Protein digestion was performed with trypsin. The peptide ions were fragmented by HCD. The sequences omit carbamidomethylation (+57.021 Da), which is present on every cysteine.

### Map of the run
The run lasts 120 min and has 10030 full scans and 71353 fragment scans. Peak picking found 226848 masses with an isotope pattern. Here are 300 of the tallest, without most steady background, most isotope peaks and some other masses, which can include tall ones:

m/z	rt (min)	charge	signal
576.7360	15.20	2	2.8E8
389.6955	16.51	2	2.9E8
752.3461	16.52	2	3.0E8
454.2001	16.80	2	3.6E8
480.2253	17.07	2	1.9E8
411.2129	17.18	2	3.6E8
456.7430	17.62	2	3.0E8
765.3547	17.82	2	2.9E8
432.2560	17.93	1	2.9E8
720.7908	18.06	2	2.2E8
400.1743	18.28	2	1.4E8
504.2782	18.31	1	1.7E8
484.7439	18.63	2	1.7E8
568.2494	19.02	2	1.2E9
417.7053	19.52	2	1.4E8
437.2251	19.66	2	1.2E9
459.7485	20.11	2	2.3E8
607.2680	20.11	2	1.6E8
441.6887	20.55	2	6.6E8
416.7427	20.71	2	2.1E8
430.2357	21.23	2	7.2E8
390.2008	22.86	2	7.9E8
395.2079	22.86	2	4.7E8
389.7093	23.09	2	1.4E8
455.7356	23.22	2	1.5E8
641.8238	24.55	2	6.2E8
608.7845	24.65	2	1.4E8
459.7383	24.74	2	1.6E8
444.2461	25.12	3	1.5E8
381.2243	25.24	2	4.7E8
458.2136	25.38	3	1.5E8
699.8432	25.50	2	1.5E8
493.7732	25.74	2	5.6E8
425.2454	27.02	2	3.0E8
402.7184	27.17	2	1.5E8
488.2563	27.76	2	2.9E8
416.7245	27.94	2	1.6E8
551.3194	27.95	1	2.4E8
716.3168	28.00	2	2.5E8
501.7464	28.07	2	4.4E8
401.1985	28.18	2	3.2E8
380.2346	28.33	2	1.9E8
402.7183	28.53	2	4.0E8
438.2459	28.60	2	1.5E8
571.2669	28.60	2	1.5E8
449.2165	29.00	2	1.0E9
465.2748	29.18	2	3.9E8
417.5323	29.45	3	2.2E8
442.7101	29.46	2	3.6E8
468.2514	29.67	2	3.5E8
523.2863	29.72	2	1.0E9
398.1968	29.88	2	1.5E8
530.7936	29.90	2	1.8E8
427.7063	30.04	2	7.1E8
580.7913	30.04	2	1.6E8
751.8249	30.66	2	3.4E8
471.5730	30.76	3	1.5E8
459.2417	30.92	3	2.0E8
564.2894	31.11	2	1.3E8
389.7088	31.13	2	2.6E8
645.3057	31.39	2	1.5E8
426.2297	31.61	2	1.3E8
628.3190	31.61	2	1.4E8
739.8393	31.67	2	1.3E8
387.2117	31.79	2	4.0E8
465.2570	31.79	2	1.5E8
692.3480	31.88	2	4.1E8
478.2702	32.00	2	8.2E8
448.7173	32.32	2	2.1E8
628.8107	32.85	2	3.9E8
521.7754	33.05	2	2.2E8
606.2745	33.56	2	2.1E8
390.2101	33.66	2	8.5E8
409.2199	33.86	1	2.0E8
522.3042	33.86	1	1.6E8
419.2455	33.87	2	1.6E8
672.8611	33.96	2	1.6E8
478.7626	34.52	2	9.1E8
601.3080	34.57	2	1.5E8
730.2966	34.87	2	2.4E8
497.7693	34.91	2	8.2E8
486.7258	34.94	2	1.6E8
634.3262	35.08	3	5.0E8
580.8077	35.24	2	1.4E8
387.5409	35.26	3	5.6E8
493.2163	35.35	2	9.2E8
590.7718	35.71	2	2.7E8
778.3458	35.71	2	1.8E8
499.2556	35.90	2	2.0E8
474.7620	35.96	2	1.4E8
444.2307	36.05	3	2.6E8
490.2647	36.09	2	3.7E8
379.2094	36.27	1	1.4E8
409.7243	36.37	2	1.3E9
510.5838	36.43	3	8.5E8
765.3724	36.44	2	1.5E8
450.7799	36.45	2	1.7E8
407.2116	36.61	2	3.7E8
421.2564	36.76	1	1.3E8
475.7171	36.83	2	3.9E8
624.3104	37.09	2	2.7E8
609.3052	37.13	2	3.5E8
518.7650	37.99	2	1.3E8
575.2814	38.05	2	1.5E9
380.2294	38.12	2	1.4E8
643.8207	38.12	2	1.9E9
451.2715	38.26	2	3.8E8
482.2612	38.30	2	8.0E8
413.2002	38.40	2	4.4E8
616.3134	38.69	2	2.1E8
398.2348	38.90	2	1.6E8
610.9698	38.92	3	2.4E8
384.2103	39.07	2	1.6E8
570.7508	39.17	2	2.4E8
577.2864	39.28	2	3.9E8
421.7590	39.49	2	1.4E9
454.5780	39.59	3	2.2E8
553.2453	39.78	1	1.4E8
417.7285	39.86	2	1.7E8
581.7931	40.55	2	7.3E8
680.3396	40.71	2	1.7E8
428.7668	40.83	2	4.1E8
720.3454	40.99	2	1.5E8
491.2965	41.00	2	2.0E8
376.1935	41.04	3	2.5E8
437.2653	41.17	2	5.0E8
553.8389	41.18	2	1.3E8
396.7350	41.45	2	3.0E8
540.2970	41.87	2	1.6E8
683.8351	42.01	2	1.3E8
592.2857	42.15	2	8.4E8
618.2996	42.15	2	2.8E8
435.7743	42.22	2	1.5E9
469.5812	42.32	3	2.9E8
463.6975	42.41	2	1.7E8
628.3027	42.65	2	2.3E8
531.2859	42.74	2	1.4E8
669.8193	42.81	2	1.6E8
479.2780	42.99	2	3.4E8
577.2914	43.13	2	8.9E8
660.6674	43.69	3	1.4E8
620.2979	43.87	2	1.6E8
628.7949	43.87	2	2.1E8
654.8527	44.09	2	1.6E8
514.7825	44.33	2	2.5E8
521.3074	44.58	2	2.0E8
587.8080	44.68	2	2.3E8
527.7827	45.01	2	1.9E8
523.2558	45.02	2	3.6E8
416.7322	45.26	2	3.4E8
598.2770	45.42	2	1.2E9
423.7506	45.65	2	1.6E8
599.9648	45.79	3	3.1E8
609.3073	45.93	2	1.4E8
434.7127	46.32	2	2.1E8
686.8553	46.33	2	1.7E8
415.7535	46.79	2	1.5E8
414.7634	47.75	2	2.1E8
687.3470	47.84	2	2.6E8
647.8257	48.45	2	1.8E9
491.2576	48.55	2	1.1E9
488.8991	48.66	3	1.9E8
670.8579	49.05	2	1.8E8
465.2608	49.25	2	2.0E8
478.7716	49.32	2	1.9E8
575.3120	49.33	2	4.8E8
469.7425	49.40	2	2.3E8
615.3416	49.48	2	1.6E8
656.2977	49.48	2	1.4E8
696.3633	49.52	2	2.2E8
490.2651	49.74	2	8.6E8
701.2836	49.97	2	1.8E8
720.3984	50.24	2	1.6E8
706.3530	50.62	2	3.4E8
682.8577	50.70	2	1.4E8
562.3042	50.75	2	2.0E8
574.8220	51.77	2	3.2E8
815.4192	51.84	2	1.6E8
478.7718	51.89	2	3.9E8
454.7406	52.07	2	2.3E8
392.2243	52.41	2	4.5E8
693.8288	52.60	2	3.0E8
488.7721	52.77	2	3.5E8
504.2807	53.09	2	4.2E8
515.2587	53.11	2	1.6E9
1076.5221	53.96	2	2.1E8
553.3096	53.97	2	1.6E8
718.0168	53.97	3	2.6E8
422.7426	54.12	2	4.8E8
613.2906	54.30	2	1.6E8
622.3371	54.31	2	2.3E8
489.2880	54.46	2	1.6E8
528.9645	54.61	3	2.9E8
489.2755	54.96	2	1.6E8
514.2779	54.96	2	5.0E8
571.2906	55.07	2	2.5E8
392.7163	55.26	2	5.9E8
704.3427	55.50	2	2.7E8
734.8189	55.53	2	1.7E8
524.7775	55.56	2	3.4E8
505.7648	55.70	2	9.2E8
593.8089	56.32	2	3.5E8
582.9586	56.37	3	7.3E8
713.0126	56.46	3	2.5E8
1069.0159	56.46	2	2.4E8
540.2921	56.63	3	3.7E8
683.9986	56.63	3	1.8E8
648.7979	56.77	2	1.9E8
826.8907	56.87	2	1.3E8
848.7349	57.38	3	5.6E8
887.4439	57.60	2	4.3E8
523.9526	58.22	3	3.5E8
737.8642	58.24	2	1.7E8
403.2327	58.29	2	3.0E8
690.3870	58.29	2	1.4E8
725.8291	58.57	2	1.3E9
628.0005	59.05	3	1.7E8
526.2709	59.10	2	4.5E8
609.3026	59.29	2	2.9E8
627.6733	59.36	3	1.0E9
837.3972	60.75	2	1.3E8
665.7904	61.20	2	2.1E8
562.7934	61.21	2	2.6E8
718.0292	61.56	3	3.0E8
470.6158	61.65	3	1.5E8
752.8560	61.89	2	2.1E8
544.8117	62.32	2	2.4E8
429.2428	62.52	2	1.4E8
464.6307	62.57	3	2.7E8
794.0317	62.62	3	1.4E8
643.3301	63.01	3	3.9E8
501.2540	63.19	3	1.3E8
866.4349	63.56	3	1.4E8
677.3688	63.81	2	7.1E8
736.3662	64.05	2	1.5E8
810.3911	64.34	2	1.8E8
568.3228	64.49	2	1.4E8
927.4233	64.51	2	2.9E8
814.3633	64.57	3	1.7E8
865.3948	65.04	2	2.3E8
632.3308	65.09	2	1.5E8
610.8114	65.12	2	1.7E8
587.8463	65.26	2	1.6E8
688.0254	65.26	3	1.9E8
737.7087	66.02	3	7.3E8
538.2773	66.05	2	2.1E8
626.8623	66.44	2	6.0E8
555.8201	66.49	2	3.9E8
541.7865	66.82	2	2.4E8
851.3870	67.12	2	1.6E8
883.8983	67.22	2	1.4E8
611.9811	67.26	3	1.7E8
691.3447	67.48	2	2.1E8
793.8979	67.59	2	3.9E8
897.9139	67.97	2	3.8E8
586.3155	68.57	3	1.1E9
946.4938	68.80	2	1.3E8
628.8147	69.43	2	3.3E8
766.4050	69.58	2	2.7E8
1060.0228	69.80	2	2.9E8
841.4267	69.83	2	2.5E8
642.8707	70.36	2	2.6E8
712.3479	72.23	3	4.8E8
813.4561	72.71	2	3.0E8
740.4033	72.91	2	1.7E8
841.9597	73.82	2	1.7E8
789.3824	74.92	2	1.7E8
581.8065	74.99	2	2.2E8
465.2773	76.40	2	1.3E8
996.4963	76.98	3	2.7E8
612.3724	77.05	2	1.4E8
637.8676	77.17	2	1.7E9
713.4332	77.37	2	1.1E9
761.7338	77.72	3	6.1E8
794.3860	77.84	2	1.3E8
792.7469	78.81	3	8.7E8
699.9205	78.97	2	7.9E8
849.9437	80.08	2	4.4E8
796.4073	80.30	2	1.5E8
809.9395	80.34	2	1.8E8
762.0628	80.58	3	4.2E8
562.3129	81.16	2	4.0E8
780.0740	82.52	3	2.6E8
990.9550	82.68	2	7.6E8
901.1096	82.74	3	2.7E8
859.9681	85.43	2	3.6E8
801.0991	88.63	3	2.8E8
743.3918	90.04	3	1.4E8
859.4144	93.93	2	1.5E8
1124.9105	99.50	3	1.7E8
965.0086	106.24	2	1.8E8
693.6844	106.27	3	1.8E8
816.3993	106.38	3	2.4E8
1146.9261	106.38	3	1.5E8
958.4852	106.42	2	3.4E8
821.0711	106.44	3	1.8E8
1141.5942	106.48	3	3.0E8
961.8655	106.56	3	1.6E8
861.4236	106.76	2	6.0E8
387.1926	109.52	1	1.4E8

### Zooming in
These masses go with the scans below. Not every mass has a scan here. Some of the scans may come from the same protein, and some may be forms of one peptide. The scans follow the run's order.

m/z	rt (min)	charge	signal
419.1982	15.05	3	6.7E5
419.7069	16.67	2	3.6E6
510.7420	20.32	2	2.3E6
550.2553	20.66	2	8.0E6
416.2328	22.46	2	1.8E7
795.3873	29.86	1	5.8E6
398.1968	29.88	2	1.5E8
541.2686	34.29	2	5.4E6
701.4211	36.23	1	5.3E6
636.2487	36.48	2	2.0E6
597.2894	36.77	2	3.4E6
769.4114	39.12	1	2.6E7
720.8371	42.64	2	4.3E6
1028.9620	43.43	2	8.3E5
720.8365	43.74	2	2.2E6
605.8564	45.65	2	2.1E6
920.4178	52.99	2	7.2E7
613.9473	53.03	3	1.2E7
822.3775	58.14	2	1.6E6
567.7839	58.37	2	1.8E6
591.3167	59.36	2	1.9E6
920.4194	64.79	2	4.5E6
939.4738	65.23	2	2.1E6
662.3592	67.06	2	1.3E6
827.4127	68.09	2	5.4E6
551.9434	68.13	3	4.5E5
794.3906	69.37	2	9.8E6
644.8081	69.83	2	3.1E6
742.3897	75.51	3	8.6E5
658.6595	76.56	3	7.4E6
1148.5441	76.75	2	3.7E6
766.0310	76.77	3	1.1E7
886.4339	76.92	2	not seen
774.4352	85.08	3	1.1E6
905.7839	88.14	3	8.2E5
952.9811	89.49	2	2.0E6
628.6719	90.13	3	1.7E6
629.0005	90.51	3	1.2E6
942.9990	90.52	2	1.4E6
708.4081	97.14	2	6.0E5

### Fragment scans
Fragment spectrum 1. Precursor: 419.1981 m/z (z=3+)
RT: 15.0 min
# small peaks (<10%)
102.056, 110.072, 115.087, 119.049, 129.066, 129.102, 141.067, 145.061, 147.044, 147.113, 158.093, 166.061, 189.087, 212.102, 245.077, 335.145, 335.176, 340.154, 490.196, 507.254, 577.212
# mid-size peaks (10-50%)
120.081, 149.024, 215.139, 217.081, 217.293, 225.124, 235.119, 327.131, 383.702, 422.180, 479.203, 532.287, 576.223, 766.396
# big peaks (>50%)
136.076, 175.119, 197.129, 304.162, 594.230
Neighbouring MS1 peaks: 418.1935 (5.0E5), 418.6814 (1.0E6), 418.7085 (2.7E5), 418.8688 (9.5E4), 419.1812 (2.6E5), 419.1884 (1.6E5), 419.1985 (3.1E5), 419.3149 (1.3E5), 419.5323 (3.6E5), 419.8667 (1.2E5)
Fragment annotation: 110.072 = immonium H | 136.076 = immonium Y | 158.093 = y1-NH3 | 175.119 = y1 | 327.131 = PND internal | 335.176 = y5²⁺ | 383.702 = y6²⁺ | 490.196 = b4 | 532.287 = y4 | 766.396 = y6
ID: YPNDPHQQTR
Posterior probability: 90%

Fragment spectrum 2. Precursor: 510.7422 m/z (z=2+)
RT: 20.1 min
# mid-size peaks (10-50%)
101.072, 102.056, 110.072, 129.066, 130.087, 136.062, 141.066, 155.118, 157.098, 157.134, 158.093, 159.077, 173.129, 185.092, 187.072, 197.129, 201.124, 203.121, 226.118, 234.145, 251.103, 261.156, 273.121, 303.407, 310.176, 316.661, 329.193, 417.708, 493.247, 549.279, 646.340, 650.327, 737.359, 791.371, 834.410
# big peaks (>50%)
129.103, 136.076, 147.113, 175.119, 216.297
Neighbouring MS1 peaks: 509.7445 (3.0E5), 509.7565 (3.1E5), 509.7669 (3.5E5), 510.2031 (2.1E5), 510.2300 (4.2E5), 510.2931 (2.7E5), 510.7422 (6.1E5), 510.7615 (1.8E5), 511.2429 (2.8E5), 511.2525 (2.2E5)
Fragment annotation: 136.076 = immonium Y | 158.093 = y1-NH3 | 159.077 = a2 | 175.119 = y1 | 187.072 = b2 | 316.661 = y6-H2O²⁺ | 329.193 = y3 | 417.708 = y8²⁺ | 549.279 = y5 | 650.327 = y6 | 737.359 = y7 | 834.410 = y8
ID: ADPSTGYPGR
Posterior probability: 99%

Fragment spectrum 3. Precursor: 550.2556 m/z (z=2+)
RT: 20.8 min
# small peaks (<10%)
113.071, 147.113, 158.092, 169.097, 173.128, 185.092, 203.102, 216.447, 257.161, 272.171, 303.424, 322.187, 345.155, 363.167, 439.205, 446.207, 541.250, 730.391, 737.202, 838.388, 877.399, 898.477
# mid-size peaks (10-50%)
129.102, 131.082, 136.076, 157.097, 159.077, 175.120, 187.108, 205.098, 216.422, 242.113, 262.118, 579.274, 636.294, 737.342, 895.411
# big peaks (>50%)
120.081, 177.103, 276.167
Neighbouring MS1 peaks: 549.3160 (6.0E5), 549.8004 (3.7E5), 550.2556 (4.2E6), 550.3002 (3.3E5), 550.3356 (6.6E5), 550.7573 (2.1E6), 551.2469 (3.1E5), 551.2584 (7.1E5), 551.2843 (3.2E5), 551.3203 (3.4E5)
Fragment annotation: 120.081 = immonium F | 129.102 = y1-H2O | 131.082 = AS-CO internal | 147.113 = y1 | 159.077 = AS internal | 177.103 = a2 | 187.108 = y2-NH3 | 205.098 = b2 | 345.155 = b4-H2O | 363.167 = b4 | 439.205 = y10-H2O²⁺ | 446.207 = b5-H2O | 541.250 = prec-H2O²⁺ | 636.294 = y7 | 737.342 = y8 | 877.399 = y10-H2O | 895.411 = y10
ID: GFASTSGSNSGK
Posterior probability: 80%

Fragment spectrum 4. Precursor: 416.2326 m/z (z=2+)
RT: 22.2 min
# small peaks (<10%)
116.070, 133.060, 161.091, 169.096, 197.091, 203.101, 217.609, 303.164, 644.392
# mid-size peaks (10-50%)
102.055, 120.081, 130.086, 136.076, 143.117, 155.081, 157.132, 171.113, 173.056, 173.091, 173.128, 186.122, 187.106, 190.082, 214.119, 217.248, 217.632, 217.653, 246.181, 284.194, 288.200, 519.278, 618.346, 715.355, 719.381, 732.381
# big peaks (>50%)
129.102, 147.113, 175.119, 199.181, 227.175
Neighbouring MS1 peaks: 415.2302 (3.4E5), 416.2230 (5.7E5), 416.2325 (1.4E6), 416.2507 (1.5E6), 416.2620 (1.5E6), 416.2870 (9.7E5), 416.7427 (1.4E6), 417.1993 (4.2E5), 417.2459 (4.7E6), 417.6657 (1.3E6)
Fragment annotation: 129.102 = y1-H2O | 130.086 = y1-NH3 | 147.113 = y1 | 186.122 = a2 | 197.091 = b2-NH3 | 214.119 = b2 | 246.181 = y2 | 519.278 = y5 | 618.346 = y6
ID: VNVGDTVK
Posterior probability: 99%

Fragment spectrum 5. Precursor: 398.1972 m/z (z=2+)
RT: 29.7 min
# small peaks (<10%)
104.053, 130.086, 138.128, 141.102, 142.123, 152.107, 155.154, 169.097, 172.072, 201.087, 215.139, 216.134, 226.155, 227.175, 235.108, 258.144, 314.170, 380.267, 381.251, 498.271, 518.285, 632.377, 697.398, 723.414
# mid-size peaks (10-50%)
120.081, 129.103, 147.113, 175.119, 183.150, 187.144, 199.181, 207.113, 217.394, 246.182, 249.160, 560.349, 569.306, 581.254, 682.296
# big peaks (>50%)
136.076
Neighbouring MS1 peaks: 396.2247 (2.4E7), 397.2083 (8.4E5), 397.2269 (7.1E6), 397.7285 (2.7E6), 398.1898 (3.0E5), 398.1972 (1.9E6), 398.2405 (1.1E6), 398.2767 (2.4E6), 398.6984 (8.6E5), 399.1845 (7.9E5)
Fragment annotation: 104.053 = immonium M | 175.119 = y1 | 187.144 = a2 | 215.139 = b2 | 581.254 = y5 | 682.296 = y6
ID: LTGMSMR
Posterior probability: 90%

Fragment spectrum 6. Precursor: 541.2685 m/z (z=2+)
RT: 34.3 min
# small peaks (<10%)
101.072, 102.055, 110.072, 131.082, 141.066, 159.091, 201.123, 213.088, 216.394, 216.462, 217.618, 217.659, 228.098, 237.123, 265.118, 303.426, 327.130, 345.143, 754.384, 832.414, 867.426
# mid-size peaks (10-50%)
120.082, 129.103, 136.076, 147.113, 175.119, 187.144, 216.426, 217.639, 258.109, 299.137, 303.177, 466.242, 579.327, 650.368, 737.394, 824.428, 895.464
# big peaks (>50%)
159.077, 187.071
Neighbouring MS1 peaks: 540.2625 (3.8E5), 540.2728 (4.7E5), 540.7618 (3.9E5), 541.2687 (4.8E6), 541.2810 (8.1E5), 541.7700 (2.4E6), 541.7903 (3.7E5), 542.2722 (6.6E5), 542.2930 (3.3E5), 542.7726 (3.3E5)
Fragment annotation: 136.076 = immonium Y | 159.077 = a2 | 175.119 = y1 | 187.071 = b2 | 258.109 = b3 | 303.177 = y3 | 327.130 = b4-H2O | 345.143 = b4 | 466.242 = y4 | 579.327 = y5 | 650.368 = y6 | 737.394 = y7 | 824.428 = y8 | 895.464 = y9
ID: DAASSAIYGAR
Posterior probability: 99%

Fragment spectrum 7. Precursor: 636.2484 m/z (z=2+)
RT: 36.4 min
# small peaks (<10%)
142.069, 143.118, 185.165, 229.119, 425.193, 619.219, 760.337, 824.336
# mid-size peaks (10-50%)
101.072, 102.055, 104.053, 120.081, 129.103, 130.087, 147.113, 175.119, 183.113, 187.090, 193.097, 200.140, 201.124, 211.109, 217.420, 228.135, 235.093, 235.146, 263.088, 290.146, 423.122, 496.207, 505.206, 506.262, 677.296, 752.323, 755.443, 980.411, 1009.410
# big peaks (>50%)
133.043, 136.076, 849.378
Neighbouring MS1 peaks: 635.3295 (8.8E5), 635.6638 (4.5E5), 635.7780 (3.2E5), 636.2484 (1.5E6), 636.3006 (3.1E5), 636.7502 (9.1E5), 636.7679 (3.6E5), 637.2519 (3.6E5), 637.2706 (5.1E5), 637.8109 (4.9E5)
Fragment annotation: 102.055 = immonium E | 104.053 = immonium M | 133.043 = immonium C(cam) | 175.119 = y1 | 235.093 = a2 | 263.088 = b2 | 423.122 = b3 | 425.193 = y7²⁺ | 496.207 = y8-H2O²⁺ | 505.206 = y8²⁺ | 506.262 = y4 | 752.323 = y6 | 849.378 = y7 | 1009.410 = y8
ID: MMCPDMTTER
Posterior probability: 99%

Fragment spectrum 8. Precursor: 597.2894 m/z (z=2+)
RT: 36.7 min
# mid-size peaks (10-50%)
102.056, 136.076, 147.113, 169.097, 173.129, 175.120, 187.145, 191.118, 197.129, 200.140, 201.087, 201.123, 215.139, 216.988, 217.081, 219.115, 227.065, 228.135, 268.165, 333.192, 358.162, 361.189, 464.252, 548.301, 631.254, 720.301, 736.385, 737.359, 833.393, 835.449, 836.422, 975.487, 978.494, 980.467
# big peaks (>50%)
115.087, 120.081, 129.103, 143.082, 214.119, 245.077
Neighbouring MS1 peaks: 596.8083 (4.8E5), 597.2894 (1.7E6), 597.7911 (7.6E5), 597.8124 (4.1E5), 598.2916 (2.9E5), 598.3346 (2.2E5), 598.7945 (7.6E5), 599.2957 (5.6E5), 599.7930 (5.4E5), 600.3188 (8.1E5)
Fragment annotation: 102.056 = immonium E | 115.087 = a2 | 120.081 = immonium F | 143.082 = b2 | 201.087 = y2-H2O | 214.119 = b3 | 333.192 = a4 | 361.189 = b4 | 720.301 = y6 | 833.393 = y7 | 975.487 = b9 | 980.467 = y8
ID: AAAFIKEDEEA
Posterior probability: 99%

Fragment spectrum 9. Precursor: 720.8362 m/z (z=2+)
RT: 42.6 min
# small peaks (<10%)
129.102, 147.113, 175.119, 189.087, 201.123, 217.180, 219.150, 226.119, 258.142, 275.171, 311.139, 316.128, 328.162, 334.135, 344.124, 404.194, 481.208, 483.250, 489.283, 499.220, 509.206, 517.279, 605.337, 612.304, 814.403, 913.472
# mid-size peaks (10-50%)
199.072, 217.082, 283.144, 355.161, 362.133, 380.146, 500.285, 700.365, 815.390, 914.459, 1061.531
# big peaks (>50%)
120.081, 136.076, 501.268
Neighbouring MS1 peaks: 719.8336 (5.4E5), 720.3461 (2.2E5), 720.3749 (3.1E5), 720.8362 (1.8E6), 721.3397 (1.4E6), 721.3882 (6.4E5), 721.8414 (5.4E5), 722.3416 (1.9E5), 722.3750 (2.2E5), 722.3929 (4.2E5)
Fragment annotation: 120.081 = immonium F | 129.102 = y1-H2O | 136.076 = immonium Y | 147.113 = y1 | 189.087 = a2 | 199.072 = b2-H2O | 217.082 = b2 | 226.119 = QP internal | 258.142 = y2-NH3 | 275.171 = y2 | 283.144 = YF-CO internal | 311.139 = YF internal | 355.161 = QPQ[Deamidated] internal | 362.133 = b3-H2O | 380.146 = b3 | 501.268 = y4 | 509.206 = b4-H2O | 612.304 = y5-NH3 | 700.365 = y6 | 815.390 = y7 | 914.459 = y8 | 1061.531 = y9
ID: ESYFVDAQPQ[Deamidated]QK
Posterior probability: 90%
Runners-up: ESYFVDAQPQQ[Deamidated]K - 10%
The doubt is over which residue is modified.

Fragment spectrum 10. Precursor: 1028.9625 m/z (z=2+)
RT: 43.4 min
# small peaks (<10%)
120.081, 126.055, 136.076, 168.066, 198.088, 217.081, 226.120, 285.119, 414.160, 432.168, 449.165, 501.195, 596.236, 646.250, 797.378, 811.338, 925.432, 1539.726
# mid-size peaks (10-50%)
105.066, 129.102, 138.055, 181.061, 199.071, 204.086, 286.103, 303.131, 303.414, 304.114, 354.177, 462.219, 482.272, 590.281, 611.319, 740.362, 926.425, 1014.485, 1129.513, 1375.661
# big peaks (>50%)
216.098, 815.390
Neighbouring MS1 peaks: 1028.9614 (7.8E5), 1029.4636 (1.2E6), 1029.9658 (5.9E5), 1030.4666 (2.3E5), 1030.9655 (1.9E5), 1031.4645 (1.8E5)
Fragment annotation: 120.081 = immonium F | 136.076 = immonium Y | 198.088 = b2-H2O | 199.071 = b2-NH3 | 216.098 = b2 | 217.081 = SE internal | 226.120 = QP internal | 285.119 = b3-H2O | 286.103 = b3-NH3 | 303.131 = b3 | 304.114 = SES internal | 354.177 = QPQ internal | 414.160 = b4-H2O | 432.168 = b4 | 462.219 = y4 | 482.272 = PQQK internal | 501.195 = b5-H2O | 590.281 = y5 | 611.319 = PQQKE internal | 740.362 = PQQKEE internal | 797.378 = y7-H2O | 811.338 = b7-H2O | 815.390 = y7 | 925.432 = y8-H2O | 926.425 = y8-NH3 | 1014.485 = y9 | 1129.513 = y10 | 1375.661 = y12
ID: SQSESYFVDAQPQQKEEG
Posterior probability: 99%

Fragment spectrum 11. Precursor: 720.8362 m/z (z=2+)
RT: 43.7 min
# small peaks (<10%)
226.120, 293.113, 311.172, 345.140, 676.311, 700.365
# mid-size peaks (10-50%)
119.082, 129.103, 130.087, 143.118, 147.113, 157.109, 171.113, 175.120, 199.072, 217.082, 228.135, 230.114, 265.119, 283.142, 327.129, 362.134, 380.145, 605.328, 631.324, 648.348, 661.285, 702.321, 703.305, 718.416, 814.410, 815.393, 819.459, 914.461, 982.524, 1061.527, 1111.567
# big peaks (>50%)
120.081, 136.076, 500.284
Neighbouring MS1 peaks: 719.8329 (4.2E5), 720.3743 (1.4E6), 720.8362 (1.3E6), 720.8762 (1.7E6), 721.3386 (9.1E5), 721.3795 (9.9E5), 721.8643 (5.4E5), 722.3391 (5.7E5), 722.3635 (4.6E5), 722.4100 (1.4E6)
Same precursor as scan 9. A modification may sit on another residue here, which would move the fragments between the two sites. The peaks in common include that scan's b2, b3, y1, y6, y7, y8 and y9.
Fragment annotation: 120.081 = immonium F | 129.103 = y1-H2O | 130.087 = y1-NH3 | 136.076 = immonium Y | 147.113 = y1 | 199.072 = b2-H2O | 217.082 = b2 | 226.120 = PQ internal | 362.134 = b3-H2O | 380.145 = b3 | 500.284 = y4 | 700.365 = y6 | 815.393 = y7 | 914.461 = y8 | 1061.527 = y9
ID: ESYFVDAQ[Deamidated]PQQK
Posterior probability: 95%

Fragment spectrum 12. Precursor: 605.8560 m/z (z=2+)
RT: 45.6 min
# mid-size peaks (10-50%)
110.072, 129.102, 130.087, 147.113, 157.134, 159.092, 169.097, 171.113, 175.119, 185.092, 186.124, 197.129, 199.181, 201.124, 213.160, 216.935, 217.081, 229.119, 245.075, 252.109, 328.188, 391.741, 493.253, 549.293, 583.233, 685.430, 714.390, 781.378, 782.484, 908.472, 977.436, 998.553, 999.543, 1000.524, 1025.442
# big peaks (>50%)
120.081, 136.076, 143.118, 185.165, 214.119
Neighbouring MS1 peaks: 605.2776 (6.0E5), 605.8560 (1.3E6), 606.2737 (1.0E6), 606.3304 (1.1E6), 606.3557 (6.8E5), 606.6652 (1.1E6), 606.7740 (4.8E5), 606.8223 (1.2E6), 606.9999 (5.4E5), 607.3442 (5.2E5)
Fragment annotation: 129.102 = y1-H2O | 130.087 = y1-NH3 | 147.113 = y1 | 185.165 = a2 | 201.124 = y2-NH3 | 213.160 = b2 | 328.188 = b3 | 391.741 = y8²⁺ | 685.430 = y7 | 782.484 = y8 | 998.553 = y10
ID: VIDTPPVTAVAK
Posterior probability: 90%

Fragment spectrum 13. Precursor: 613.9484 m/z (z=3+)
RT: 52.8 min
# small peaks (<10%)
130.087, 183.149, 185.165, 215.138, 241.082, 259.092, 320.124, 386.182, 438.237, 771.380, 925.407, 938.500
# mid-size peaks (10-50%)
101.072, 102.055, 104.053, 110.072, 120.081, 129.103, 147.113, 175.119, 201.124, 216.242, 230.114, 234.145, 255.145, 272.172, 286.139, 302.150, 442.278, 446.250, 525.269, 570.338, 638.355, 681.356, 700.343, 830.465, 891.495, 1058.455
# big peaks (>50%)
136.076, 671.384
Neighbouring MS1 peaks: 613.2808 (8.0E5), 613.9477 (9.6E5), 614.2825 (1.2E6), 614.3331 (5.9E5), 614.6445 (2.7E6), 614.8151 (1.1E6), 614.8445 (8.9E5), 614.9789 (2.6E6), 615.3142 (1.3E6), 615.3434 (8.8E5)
Fragment annotation: 101.072 = a1 | 102.055 = immonium E | 120.081 = immonium F | 129.103 = y1-H2O | 130.087 = y1-NH3 | 147.113 = y1 | 234.145 = y2 | 438.237 = y4 | 525.269 = y5 | 638.355 = y6 | 938.500 = y10
ID: QQEEEEEGGSVLSGFSK
Posterior probability: 90%

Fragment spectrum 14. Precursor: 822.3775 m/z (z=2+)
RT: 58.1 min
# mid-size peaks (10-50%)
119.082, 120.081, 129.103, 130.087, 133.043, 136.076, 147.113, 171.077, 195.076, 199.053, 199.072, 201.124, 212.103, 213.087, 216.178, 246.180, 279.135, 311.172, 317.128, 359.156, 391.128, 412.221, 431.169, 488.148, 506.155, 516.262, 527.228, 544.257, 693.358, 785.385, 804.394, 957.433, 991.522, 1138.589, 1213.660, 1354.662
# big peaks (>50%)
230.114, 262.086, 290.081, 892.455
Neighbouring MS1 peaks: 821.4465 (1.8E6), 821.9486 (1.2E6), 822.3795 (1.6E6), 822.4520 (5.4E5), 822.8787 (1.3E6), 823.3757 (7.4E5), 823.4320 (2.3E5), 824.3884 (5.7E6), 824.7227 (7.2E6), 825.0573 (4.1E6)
Fragment annotation: 120.081 = immonium F | 129.103 = y1-H2O | 130.087 = y1-NH3 | 133.043 = a1 | 147.113 = y1 | 246.180 = y2 | 262.086 = a2 | 290.081 = b2 | 391.128 = b3 | 488.148 = b4-H2O | 506.155 = b4 | 693.358 = y6 | 804.394 = y7-NH3 | 892.455 = y8 | 991.522 = y9 | 1138.589 = y10 | 1354.662 = y12
ID: CETDFVAQNADFVK
Posterior probability: 99%

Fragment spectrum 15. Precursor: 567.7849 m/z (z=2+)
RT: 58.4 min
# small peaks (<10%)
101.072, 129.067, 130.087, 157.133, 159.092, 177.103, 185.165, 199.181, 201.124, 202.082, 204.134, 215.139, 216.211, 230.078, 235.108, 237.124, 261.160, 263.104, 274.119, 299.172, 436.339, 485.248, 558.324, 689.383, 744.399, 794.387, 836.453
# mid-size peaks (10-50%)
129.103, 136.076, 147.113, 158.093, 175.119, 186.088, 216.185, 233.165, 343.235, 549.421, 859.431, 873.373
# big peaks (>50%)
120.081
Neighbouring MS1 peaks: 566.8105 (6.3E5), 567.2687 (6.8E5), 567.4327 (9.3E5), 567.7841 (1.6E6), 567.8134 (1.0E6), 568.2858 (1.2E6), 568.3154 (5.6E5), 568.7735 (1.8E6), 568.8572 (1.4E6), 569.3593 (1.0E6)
Fragment annotation: 101.072 = a2 | 120.081 = immonium F | 129.067 = b2 | 129.103 = y1-H2O | 130.087 = y1-NH3 | 147.113 = y1 | 159.092 = immonium W | 343.235 = y3 | 558.324 = y5 | 744.399 = y6 | 859.431 = y7
ID: AGFDWNTPVK
Posterior probability: 99%

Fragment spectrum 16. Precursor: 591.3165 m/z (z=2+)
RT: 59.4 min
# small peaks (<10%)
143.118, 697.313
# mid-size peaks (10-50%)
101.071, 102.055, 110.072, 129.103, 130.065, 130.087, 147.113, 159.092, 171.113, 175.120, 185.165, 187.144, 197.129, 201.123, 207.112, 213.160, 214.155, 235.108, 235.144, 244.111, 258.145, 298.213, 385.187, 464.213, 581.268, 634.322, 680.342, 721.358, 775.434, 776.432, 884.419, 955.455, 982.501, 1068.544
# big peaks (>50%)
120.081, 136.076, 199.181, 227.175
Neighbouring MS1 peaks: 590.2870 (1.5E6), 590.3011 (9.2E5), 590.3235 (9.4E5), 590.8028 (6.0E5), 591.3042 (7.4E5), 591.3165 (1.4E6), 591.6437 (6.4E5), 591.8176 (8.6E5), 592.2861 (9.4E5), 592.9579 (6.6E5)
Fragment annotation: 102.055 = immonium E | 129.103 = y1-H2O | 130.087 = y1-NH3 | 136.076 = immonium Y | 143.118 = GL-CO internal | 147.113 = y1 | 171.113 = GL internal | 199.181 = a2 | 207.112 = AY-CO internal | 227.175 = b2 | 235.108 = AY internal | 258.145 = SGL internal | 298.213 = b3 | 464.213 = y4 | 634.322 = y6 | 721.358 = y7 | 884.419 = y8 | 955.455 = y9 | 1068.544 = y10
ID: ILAYSGLMEGK
Posterior probability: 98%

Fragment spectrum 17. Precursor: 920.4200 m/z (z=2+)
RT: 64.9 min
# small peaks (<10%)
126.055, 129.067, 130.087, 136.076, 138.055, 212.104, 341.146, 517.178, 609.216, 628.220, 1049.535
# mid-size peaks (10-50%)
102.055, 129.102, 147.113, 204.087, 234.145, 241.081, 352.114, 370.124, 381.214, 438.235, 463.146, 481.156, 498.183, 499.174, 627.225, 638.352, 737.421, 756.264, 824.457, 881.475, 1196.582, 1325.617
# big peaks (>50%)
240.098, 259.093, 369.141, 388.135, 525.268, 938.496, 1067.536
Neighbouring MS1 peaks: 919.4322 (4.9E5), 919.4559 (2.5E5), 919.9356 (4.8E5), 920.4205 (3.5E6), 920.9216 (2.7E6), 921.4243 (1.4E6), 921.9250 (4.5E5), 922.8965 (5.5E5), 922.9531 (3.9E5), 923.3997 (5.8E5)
The same neutral mass as scan 13, at another charge, but 12 min later. Shared peaks include scan 13's y1, y2, y4, y5, y6 and y10.
Fragment annotation: 102.055 = immonium E | 129.102 = y1-H2O | 130.087 = y1-NH3 | 147.113 = y1 | 234.145 = y2 | 240.098 = b2-NH3 | 241.081 = EE-H2O internal | 259.093 = EE internal | 369.141 = b3-NH3 | 370.124 = EEE-H2O internal | 381.214 = y3 | 388.135 = EEE internal | 438.235 = y4 | 498.183 = b4-NH3 | 517.178 = EEEE internal | 525.268 = y5 | 627.225 = b5-NH3 | 638.352 = y6 | 737.421 = y7 | 756.264 = b6-NH3 | 824.457 = y8 | 881.475 = y9 | 938.496 = y10 | 1049.535 = y11-H2O | 1067.536 = y11 | 1196.582 = y12 | 1325.617 = y13
ID: QQEEEEEGGSVLSGFSK
Posterior probability: 99%

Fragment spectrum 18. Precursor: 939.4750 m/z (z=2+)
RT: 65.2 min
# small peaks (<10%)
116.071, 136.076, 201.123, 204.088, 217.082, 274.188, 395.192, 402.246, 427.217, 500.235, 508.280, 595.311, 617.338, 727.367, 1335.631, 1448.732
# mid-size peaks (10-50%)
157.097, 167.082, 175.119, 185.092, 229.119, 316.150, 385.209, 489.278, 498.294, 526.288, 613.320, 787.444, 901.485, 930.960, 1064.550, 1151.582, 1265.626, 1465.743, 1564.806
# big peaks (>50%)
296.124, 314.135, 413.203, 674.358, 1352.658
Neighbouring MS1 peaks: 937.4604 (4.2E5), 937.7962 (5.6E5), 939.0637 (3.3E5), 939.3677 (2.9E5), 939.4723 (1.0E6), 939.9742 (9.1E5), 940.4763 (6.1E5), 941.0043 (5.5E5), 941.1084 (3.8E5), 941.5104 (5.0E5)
Fragment annotation: 136.076 = immonium Y | 157.097 = a2 | 167.082 = b2-H2O | 175.119 = y1 | 185.092 = b2 | 201.123 = LS internal | 217.082 = SE internal | 229.119 = EV internal | 274.188 = y2 | 296.124 = b3-H2O | 314.135 = b3 | 316.150 = SEV internal | 385.209 = a4 | 395.192 = b4-H2O | 402.246 = y3 | 413.203 = b4 | 489.278 = y4 | 498.294 = a5 | 508.280 = b5-H2O | 526.288 = b5 | 595.311 = b6-H2O | 613.320 = b6 | 617.338 = y5 | 674.358 = y6 | 727.367 = b7 | 787.444 = y7 | 901.485 = y8 | 930.960 = prec-NH3²⁺ | 1064.550 = y9 | 1151.582 = y10 | 1265.626 = y11 | 1335.631 = y12-NH3 | 1352.658 = y12 | 1465.743 = y13 | 1564.806 = y14
ID: PSEVLSNSYNLGQSQVR
Posterior probability: 99%

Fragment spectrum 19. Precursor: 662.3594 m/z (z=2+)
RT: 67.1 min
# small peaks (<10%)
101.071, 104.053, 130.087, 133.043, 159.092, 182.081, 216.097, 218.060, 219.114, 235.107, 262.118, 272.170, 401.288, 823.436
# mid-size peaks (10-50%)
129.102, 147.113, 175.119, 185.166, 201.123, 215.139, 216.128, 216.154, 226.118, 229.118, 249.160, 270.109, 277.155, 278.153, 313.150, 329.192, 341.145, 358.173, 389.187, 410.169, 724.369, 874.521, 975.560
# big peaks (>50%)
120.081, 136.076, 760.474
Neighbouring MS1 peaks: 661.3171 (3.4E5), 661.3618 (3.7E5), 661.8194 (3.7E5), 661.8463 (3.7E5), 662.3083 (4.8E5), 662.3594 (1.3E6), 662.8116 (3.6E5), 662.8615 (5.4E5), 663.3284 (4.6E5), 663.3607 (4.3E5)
Fragment annotation: 120.081 = immonium F | 136.076 = immonium Y | 175.119 = y1 | 216.097 = TN internal | 235.107 = FS internal | 262.118 = b3 | 313.150 = TNP internal | 401.288 = y3 | 760.474 = y6 | 874.521 = y7 | 975.560 = y8
ID: GGFSTNPYVIIR
Posterior probability: 99%

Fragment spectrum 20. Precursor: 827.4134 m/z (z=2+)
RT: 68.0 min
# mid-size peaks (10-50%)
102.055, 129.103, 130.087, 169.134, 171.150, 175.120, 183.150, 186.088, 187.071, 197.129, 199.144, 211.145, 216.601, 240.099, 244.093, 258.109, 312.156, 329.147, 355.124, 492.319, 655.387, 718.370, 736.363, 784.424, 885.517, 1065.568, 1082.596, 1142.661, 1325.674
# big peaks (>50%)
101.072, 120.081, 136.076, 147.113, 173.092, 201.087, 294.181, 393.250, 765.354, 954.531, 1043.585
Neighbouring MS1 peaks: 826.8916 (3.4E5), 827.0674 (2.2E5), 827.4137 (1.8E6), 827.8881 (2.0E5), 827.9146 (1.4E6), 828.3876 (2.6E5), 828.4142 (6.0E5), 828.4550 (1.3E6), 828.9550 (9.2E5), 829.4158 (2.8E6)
Fragment annotation: 101.072 = immonium Q | 102.055 = immonium E | 120.081 = immonium F | 129.103 = y1-H2O | 130.087 = y1-NH3 | 136.076 = immonium Y | 147.113 = y1 | 171.150 = VV-CO internal | 173.092 = a2 | 186.088 = QG internal | 187.071 = GE internal | 199.144 = VV internal | 201.087 = b2 | 240.099 = EQ-H2O internal | 244.093 = GGE internal | 258.109 = EQ internal | 294.181 = y2 | 329.147 = b3 | 393.250 = y3 | 492.319 = y4 | 655.387 = y5 | 718.370 = y13-H2O²⁺ | 784.424 = y6 | 954.531 = y8 | 1065.568 = y9-NH3 | 1082.596 = y9 | 1325.674 = y12
ID: AEQGGEQGLEYVVFK
Posterior probability: 99%

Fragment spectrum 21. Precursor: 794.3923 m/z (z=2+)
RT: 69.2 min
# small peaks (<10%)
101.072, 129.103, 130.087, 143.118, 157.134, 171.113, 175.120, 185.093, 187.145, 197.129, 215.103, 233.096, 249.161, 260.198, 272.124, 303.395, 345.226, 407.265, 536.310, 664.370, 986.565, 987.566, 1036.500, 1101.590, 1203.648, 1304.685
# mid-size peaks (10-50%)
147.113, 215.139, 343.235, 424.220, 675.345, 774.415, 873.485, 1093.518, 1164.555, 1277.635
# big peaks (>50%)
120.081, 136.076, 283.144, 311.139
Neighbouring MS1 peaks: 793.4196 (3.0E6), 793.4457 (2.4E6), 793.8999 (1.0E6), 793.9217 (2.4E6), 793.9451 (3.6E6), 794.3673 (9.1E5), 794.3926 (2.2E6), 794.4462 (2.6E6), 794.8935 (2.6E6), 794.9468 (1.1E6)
Fragment annotation: 101.072 = immonium Q | 120.081 = immonium F | 129.103 = y1-H2O | 130.087 = y1-NH3 | 136.076 = immonium Y | 147.113 = y1 | 260.198 = y2 | 283.144 = a2 | 311.139 = b2 | 407.265 = y3 | 424.220 = b3 | 536.310 = y4 | 664.370 = y5 | 1036.500 = y8 | 1093.518 = y9 | 1164.555 = y10 | 1277.635 = y11
ID: FYLAGN[Deamidated]QEQEFLK
Posterior probability: 80%
Runners-up: FYLAGNQ[Deamidated]EQEFLK - 15%
The doubt is over which residue is modified.

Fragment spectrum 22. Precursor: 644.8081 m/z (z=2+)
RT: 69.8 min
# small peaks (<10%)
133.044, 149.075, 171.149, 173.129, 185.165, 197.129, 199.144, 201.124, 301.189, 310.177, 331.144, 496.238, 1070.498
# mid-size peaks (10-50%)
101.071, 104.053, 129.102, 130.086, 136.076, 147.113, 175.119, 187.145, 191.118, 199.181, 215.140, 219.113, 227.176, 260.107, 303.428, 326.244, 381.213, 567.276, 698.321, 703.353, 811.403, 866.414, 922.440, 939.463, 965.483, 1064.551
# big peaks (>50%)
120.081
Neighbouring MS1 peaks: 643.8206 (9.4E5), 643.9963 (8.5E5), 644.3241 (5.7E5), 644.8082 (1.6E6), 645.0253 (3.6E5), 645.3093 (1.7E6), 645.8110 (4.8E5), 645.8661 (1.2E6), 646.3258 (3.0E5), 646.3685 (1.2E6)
Fragment annotation: 101.071 = immonium Q | 104.053 = immonium M | 120.081 = immonium F | 129.102 = y1-H2O | 130.086 = y1-NH3 | 136.076 = immonium Y | 147.113 = y1 | 191.118 = a2 | 219.113 = b2 | 260.107 = MQ internal | 310.177 = y2 | 331.144 = AMQ internal | 381.213 = y3 | 496.238 = y4 | 567.276 = y5 | 698.321 = y6 | 811.403 = y7 | 922.440 = y8-NH3 | 939.463 = y8 | 1070.498 = y9
ID: FAMQLMADAYK
Posterior probability: 99%

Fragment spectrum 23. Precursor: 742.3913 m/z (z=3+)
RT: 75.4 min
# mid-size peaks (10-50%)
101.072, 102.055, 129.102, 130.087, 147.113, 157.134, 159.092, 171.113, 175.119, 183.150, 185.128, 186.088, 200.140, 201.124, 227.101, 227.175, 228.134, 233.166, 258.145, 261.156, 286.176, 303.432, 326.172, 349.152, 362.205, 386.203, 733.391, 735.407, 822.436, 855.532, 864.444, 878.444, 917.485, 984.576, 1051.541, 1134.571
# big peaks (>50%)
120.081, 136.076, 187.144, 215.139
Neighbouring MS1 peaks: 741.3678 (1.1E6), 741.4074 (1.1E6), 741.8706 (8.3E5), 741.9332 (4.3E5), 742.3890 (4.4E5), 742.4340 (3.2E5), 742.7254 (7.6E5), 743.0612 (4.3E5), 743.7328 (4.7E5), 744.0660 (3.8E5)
Fragment annotation: 101.072 = immonium Q | 102.055 = immonium E | 120.081 = immonium F | 129.102 = y1-H2O | 130.087 = y1-NH3 | 136.076 = immonium Y | 147.113 = y1 | 157.134 = LA-CO internal | 171.113 = AV internal | 185.128 = LA internal | 187.144 = a2 | 215.139 = b2 | 261.156 = y2 | 286.176 = b3 | 362.205 = y3 | 735.407 = y6 | 822.436 = y7 | 1051.541 = y9
ID: TLAIEAVNQSFTQSPYLTNK
Posterior probability: 90%

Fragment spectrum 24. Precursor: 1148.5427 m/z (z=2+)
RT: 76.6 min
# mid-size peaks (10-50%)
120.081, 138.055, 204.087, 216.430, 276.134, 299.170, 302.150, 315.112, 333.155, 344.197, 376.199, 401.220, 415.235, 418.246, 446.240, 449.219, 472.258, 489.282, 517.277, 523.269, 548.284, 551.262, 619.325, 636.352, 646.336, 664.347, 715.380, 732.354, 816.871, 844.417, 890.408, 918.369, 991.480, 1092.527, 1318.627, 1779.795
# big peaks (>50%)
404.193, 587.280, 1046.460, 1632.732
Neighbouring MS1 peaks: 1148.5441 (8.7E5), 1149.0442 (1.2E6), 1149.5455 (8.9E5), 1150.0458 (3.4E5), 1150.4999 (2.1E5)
Fragment annotation: 120.081 = immonium F | 276.134 = GFA internal | 299.170 = b4 | 302.150 = FPG internal | 315.112 = PGC internal | 418.246 = a5 | 446.240 = b5 | 489.282 = a6 | 517.277 = b6 | 587.280 = y5 | 636.352 = a7 | 646.336 = b7-H2O | 664.347 = b7 | 715.380 = y6 | 732.354 = PETFEK internal | 816.871 = y14²⁺ | 844.417 = y7 | 890.408 = y15²⁺ | 991.480 = y8 | 1092.527 = y9 | 1318.627 = y11 | 1632.732 = y14 | 1779.795 = y15
ID: GAIGFAFPGCPETFEKPQQQS
Posterior probability: 99%

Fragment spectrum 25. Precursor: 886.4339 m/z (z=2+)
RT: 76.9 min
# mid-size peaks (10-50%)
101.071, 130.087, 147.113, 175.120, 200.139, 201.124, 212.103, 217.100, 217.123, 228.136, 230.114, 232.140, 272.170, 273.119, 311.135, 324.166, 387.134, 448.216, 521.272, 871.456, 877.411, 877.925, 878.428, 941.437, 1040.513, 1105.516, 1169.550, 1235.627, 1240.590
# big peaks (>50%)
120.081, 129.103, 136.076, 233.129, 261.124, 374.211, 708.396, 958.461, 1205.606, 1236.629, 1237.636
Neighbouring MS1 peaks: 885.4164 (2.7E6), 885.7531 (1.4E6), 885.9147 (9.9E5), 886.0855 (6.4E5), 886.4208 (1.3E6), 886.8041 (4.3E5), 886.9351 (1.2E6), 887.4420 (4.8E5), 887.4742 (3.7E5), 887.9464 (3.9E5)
Fragment annotation: 101.071 = immonium Q | 129.103 = y1-H2O | 130.087 = y1-NH3 | 136.076 = immonium Y | 147.113 = y1 | 212.103 = b3 | 708.396 = y6 | 871.456 = y7 | 877.411 = prec-H2O²⁺ | 877.925 = prec-NH3²⁺
ID: GGPGMQEMLYPTSYIK
Posterior probability: 70%

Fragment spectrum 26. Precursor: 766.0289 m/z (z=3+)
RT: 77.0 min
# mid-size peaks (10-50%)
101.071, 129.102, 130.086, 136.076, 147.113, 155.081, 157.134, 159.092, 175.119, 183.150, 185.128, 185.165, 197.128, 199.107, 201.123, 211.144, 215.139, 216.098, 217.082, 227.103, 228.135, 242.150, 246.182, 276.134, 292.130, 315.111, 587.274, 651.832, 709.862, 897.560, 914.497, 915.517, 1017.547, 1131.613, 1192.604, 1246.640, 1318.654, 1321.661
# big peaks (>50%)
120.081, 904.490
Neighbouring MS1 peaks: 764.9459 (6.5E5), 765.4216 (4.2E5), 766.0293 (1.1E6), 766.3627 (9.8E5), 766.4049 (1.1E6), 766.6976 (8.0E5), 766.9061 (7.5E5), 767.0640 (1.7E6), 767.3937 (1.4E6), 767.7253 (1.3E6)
Fragment annotation: 101.071 = a2 | 120.081 = immonium F | 216.098 = y2-H2O | 217.082 = y2-NH3 | 242.150 = b3 | 587.274 = y5
ID: GAIGFAFPGCPETFEKPQQQS
Posterior probability: 60%

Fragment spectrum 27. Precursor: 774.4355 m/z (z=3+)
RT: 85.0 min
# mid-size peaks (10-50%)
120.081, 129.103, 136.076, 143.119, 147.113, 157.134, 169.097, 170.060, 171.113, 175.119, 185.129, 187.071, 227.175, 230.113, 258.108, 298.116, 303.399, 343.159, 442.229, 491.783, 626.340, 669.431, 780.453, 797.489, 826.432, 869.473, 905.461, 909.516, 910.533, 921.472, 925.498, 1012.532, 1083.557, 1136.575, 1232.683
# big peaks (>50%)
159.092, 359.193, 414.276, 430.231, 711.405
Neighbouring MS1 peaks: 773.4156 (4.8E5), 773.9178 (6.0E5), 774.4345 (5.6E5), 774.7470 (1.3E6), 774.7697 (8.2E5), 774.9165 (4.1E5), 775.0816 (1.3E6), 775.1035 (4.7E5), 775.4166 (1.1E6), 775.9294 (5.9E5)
Fragment annotation: 129.103 = y1-H2O | 147.113 = y1 | 230.113 = SAA internal | 414.276 = y4 | 669.431 = y7 | 780.453 = y8-NH3 | 797.489 = y8 | 910.533 = y18²⁺ | 1083.557 = b10
ID: ESLGDRPITNVSAALQGVVPGLK
Posterior probability: 90%

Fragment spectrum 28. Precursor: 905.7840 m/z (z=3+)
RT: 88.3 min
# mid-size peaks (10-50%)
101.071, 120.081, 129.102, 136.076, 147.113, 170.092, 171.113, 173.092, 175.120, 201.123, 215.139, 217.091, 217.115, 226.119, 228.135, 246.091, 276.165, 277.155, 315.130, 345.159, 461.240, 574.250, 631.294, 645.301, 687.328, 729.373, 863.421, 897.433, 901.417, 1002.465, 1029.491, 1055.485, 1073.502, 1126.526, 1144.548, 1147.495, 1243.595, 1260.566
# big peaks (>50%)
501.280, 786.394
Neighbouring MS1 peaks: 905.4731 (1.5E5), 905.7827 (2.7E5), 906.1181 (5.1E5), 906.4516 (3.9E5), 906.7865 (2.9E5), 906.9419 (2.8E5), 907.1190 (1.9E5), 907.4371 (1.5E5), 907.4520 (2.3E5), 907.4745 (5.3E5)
Fragment annotation: 101.071 = immonium Q | 129.102 = y1-H2O | 147.113 = y1 | 228.135 = y4-H2O²⁺ | 246.091 = b2 | 1126.526 = y11-H2O | 1144.548 = y11 | 1147.495 = b12 | 1243.595 = y12 | 1260.566 = b13
ID: NMITGAAQMDGGILVVSAPDGPM[Oxidation]PQTK
Posterior probability: 35%

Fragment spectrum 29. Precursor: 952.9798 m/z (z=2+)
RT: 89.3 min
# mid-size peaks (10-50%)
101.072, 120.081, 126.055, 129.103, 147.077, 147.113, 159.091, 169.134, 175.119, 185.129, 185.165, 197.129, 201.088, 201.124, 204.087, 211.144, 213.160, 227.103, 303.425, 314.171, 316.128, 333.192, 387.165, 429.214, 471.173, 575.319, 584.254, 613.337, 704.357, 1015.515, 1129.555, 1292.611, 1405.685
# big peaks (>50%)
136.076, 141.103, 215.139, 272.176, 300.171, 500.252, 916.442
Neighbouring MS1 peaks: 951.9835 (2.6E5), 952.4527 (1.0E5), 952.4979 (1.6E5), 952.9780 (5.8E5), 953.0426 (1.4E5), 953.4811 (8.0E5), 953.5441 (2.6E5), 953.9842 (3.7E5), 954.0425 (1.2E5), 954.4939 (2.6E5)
Fragment annotation: 129.103 = y1-H2O | 136.076 = immonium Y | 147.113 = y1 | 159.091 = immonium W | 169.134 = VP-CO internal | 185.129 = AI internal | 197.129 = VP internal | 201.088 = EA internal | 272.176 = a2 | 300.171 = b2 | 314.171 = EAI internal | 316.128 = WE internal | 333.192 = y2 | 387.165 = WEA internal | 429.214 = b3 | 471.173 = PDEE internal | 500.252 = b4 | 575.319 = y4 | 584.254 = PDEEI internal | 613.337 = b5 | 704.357 = y5 | 916.442 = y7 | 1015.515 = y8 | 1129.555 = y9 | 1292.611 = y10
ID: IWEAIYNVPDEEIWK
Posterior probability: 99%

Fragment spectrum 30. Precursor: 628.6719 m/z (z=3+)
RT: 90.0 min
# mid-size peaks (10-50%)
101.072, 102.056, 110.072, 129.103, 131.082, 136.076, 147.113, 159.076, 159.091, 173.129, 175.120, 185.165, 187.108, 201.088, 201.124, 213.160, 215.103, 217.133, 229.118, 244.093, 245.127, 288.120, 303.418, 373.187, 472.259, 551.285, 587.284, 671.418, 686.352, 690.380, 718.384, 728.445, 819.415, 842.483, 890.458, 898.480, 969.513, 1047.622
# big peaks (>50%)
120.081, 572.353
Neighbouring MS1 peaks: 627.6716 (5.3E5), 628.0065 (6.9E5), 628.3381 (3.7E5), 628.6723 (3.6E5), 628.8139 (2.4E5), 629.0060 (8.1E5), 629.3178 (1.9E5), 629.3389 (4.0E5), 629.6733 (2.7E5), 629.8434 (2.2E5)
Fragment annotation: 101.072 = immonium Q | 120.081 = immonium F | 175.120 = y1 | 187.108 = a2 | 215.103 = b2 | 373.187 = PFQ internal | 472.259 = PFQV internal | 572.353 = y5 | 587.284 = b5 | 671.418 = y6 | 686.352 = b6 | 728.445 = y7 | 842.483 = y8
ID: VDPFQVLDQNGVGQLVR
Posterior probability: 99%

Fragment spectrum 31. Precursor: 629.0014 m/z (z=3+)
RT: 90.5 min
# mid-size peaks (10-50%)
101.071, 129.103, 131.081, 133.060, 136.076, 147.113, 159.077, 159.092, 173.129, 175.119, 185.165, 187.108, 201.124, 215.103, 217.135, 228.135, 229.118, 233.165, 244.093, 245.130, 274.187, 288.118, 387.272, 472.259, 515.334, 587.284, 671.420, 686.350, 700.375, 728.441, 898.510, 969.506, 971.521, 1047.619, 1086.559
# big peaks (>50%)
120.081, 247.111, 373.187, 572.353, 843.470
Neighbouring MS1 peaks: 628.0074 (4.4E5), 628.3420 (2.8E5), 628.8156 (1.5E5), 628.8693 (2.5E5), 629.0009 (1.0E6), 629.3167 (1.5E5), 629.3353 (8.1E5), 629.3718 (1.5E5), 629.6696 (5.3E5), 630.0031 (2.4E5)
Relative to scan 30, this peptide measures about 0.99 Da heavier. Recurring here: that scan's b2, b5, b6, y1, y5, y6 and y7. Shifted by that mass: that scan's y8 to 843.470.
Fragment annotation: 101.071 = immonium Q | 120.081 = immonium F | 175.119 = y1 | 187.108 = a2 | 201.124 = LD-CO internal | 215.103 = b2 | 217.135 = PF-CO internal | 228.135 = QV internal | 229.118 = LD internal | 244.093 = DQ internal | 245.130 = PF internal | 274.187 = y2 | 373.187 = PFQ internal | 387.272 = y3 | 472.259 = PFQV internal | 515.334 = y4 | 572.353 = y5 | 587.284 = b5 | 671.420 = y6 | 686.350 = b6 | 728.441 = y7 | 843.470 = y8 | 971.521 = y9 | 1086.559 = y10
ID: VDPFQVLDQN[Deamidated]GVGQLVR
Posterior probability: 99%

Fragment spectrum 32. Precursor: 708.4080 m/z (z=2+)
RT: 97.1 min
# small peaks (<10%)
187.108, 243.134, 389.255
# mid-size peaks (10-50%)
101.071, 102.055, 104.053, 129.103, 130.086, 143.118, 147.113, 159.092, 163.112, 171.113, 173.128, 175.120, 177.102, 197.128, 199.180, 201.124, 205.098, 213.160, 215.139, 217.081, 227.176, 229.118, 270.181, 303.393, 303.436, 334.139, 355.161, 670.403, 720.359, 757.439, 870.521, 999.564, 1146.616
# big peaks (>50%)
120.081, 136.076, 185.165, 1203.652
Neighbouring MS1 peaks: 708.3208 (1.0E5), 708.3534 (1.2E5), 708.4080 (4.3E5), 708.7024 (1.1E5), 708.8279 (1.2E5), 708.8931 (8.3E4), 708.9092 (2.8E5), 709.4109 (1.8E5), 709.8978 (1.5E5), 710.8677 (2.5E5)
Fragment annotation: 102.055 = immonium E | 120.081 = immonium F | 159.092 = immonium W | 173.128 = LS-CO internal | 175.120 = y1 | 177.102 = GF-CO internal | 185.165 = a2 | 197.128 = PV internal | 201.124 = LS internal | 205.098 = GF internal | 213.160 = b2 | 215.139 = EL-CO internal | 243.134 = EL internal | 270.181 = b3 | 334.139 = GFE internal | 670.403 = y5 | 757.439 = y6 | 870.521 = y7 | 999.564 = y8 | 1203.652 = y10
ID: IVGFELSPVLWR
Posterior probability: 99%

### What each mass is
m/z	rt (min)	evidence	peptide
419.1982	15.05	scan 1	YPNDPHQQTR
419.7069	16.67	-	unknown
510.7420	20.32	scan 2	ADPSTGYPGR
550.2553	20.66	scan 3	GFASTSGSNSGK (uncertain)
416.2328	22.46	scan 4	VNVGDTVK
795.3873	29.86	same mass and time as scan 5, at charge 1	LTGMSMR
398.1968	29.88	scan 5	LTGMSMR
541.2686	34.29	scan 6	DAASSAIYGAR
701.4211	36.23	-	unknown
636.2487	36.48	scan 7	MMCPDMTTER
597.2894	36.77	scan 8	AAAFIKEDEEA
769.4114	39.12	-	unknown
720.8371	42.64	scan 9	ESYFVDAQPQ[Deamidated]QK (site uncertain)
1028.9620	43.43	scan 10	SQSESYFVDAQPQQKEEG
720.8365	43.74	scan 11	ESYFVDAQ[Deamidated]PQQK
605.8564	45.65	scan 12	VIDTPPVTAVAK
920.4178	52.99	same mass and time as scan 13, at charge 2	QQEEEEEGGSVLSGFSK
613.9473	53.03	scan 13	QQEEEEEGGSVLSGFSK
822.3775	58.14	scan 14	CETDFVAQNADFVK
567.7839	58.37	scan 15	AGFDWNTPVK
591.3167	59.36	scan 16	ILAYSGLMEGK
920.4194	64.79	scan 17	QQEEEEEGGSVLSGFSK
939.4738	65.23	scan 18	PSEVLSNSYNLGQSQVR
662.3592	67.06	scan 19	GGFSTNPYVIIR
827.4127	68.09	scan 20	AEQGGEQGLEYVVFK
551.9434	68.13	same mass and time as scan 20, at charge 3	AEQGGEQGLEYVVFK
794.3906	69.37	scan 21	FYLAGN[Deamidated]QEQEFLK (site uncertain)
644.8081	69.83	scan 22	FAMQLMADAYK
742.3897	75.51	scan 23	TLAIEAVNQSFTQSPYLTNK
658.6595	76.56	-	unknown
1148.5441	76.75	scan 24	GAIGFAFPGCPETFEKPQQQS
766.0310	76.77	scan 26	GAIGFAFPGCPETFEKPQQQS (uncertain)
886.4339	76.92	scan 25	GGPGMQEMLYPTSYIK (uncertain)
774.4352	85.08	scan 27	ESLGDRPITNVSAALQGVVPGLK
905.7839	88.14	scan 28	NMITGAAQMDGGILVVSAPDGPM[Oxidation]PQTK (only a guess)
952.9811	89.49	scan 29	IWEAIYNVPDEEIWK
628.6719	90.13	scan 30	VDPFQVLDQNGVGQLVR
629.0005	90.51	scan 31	VDPFQVLDQN[Deamidated]GVGQLVR
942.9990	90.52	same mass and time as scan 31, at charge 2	VDPFQVLDQN[Deamidated]GVGQLVR
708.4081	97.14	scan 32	IVGFELSPVLWR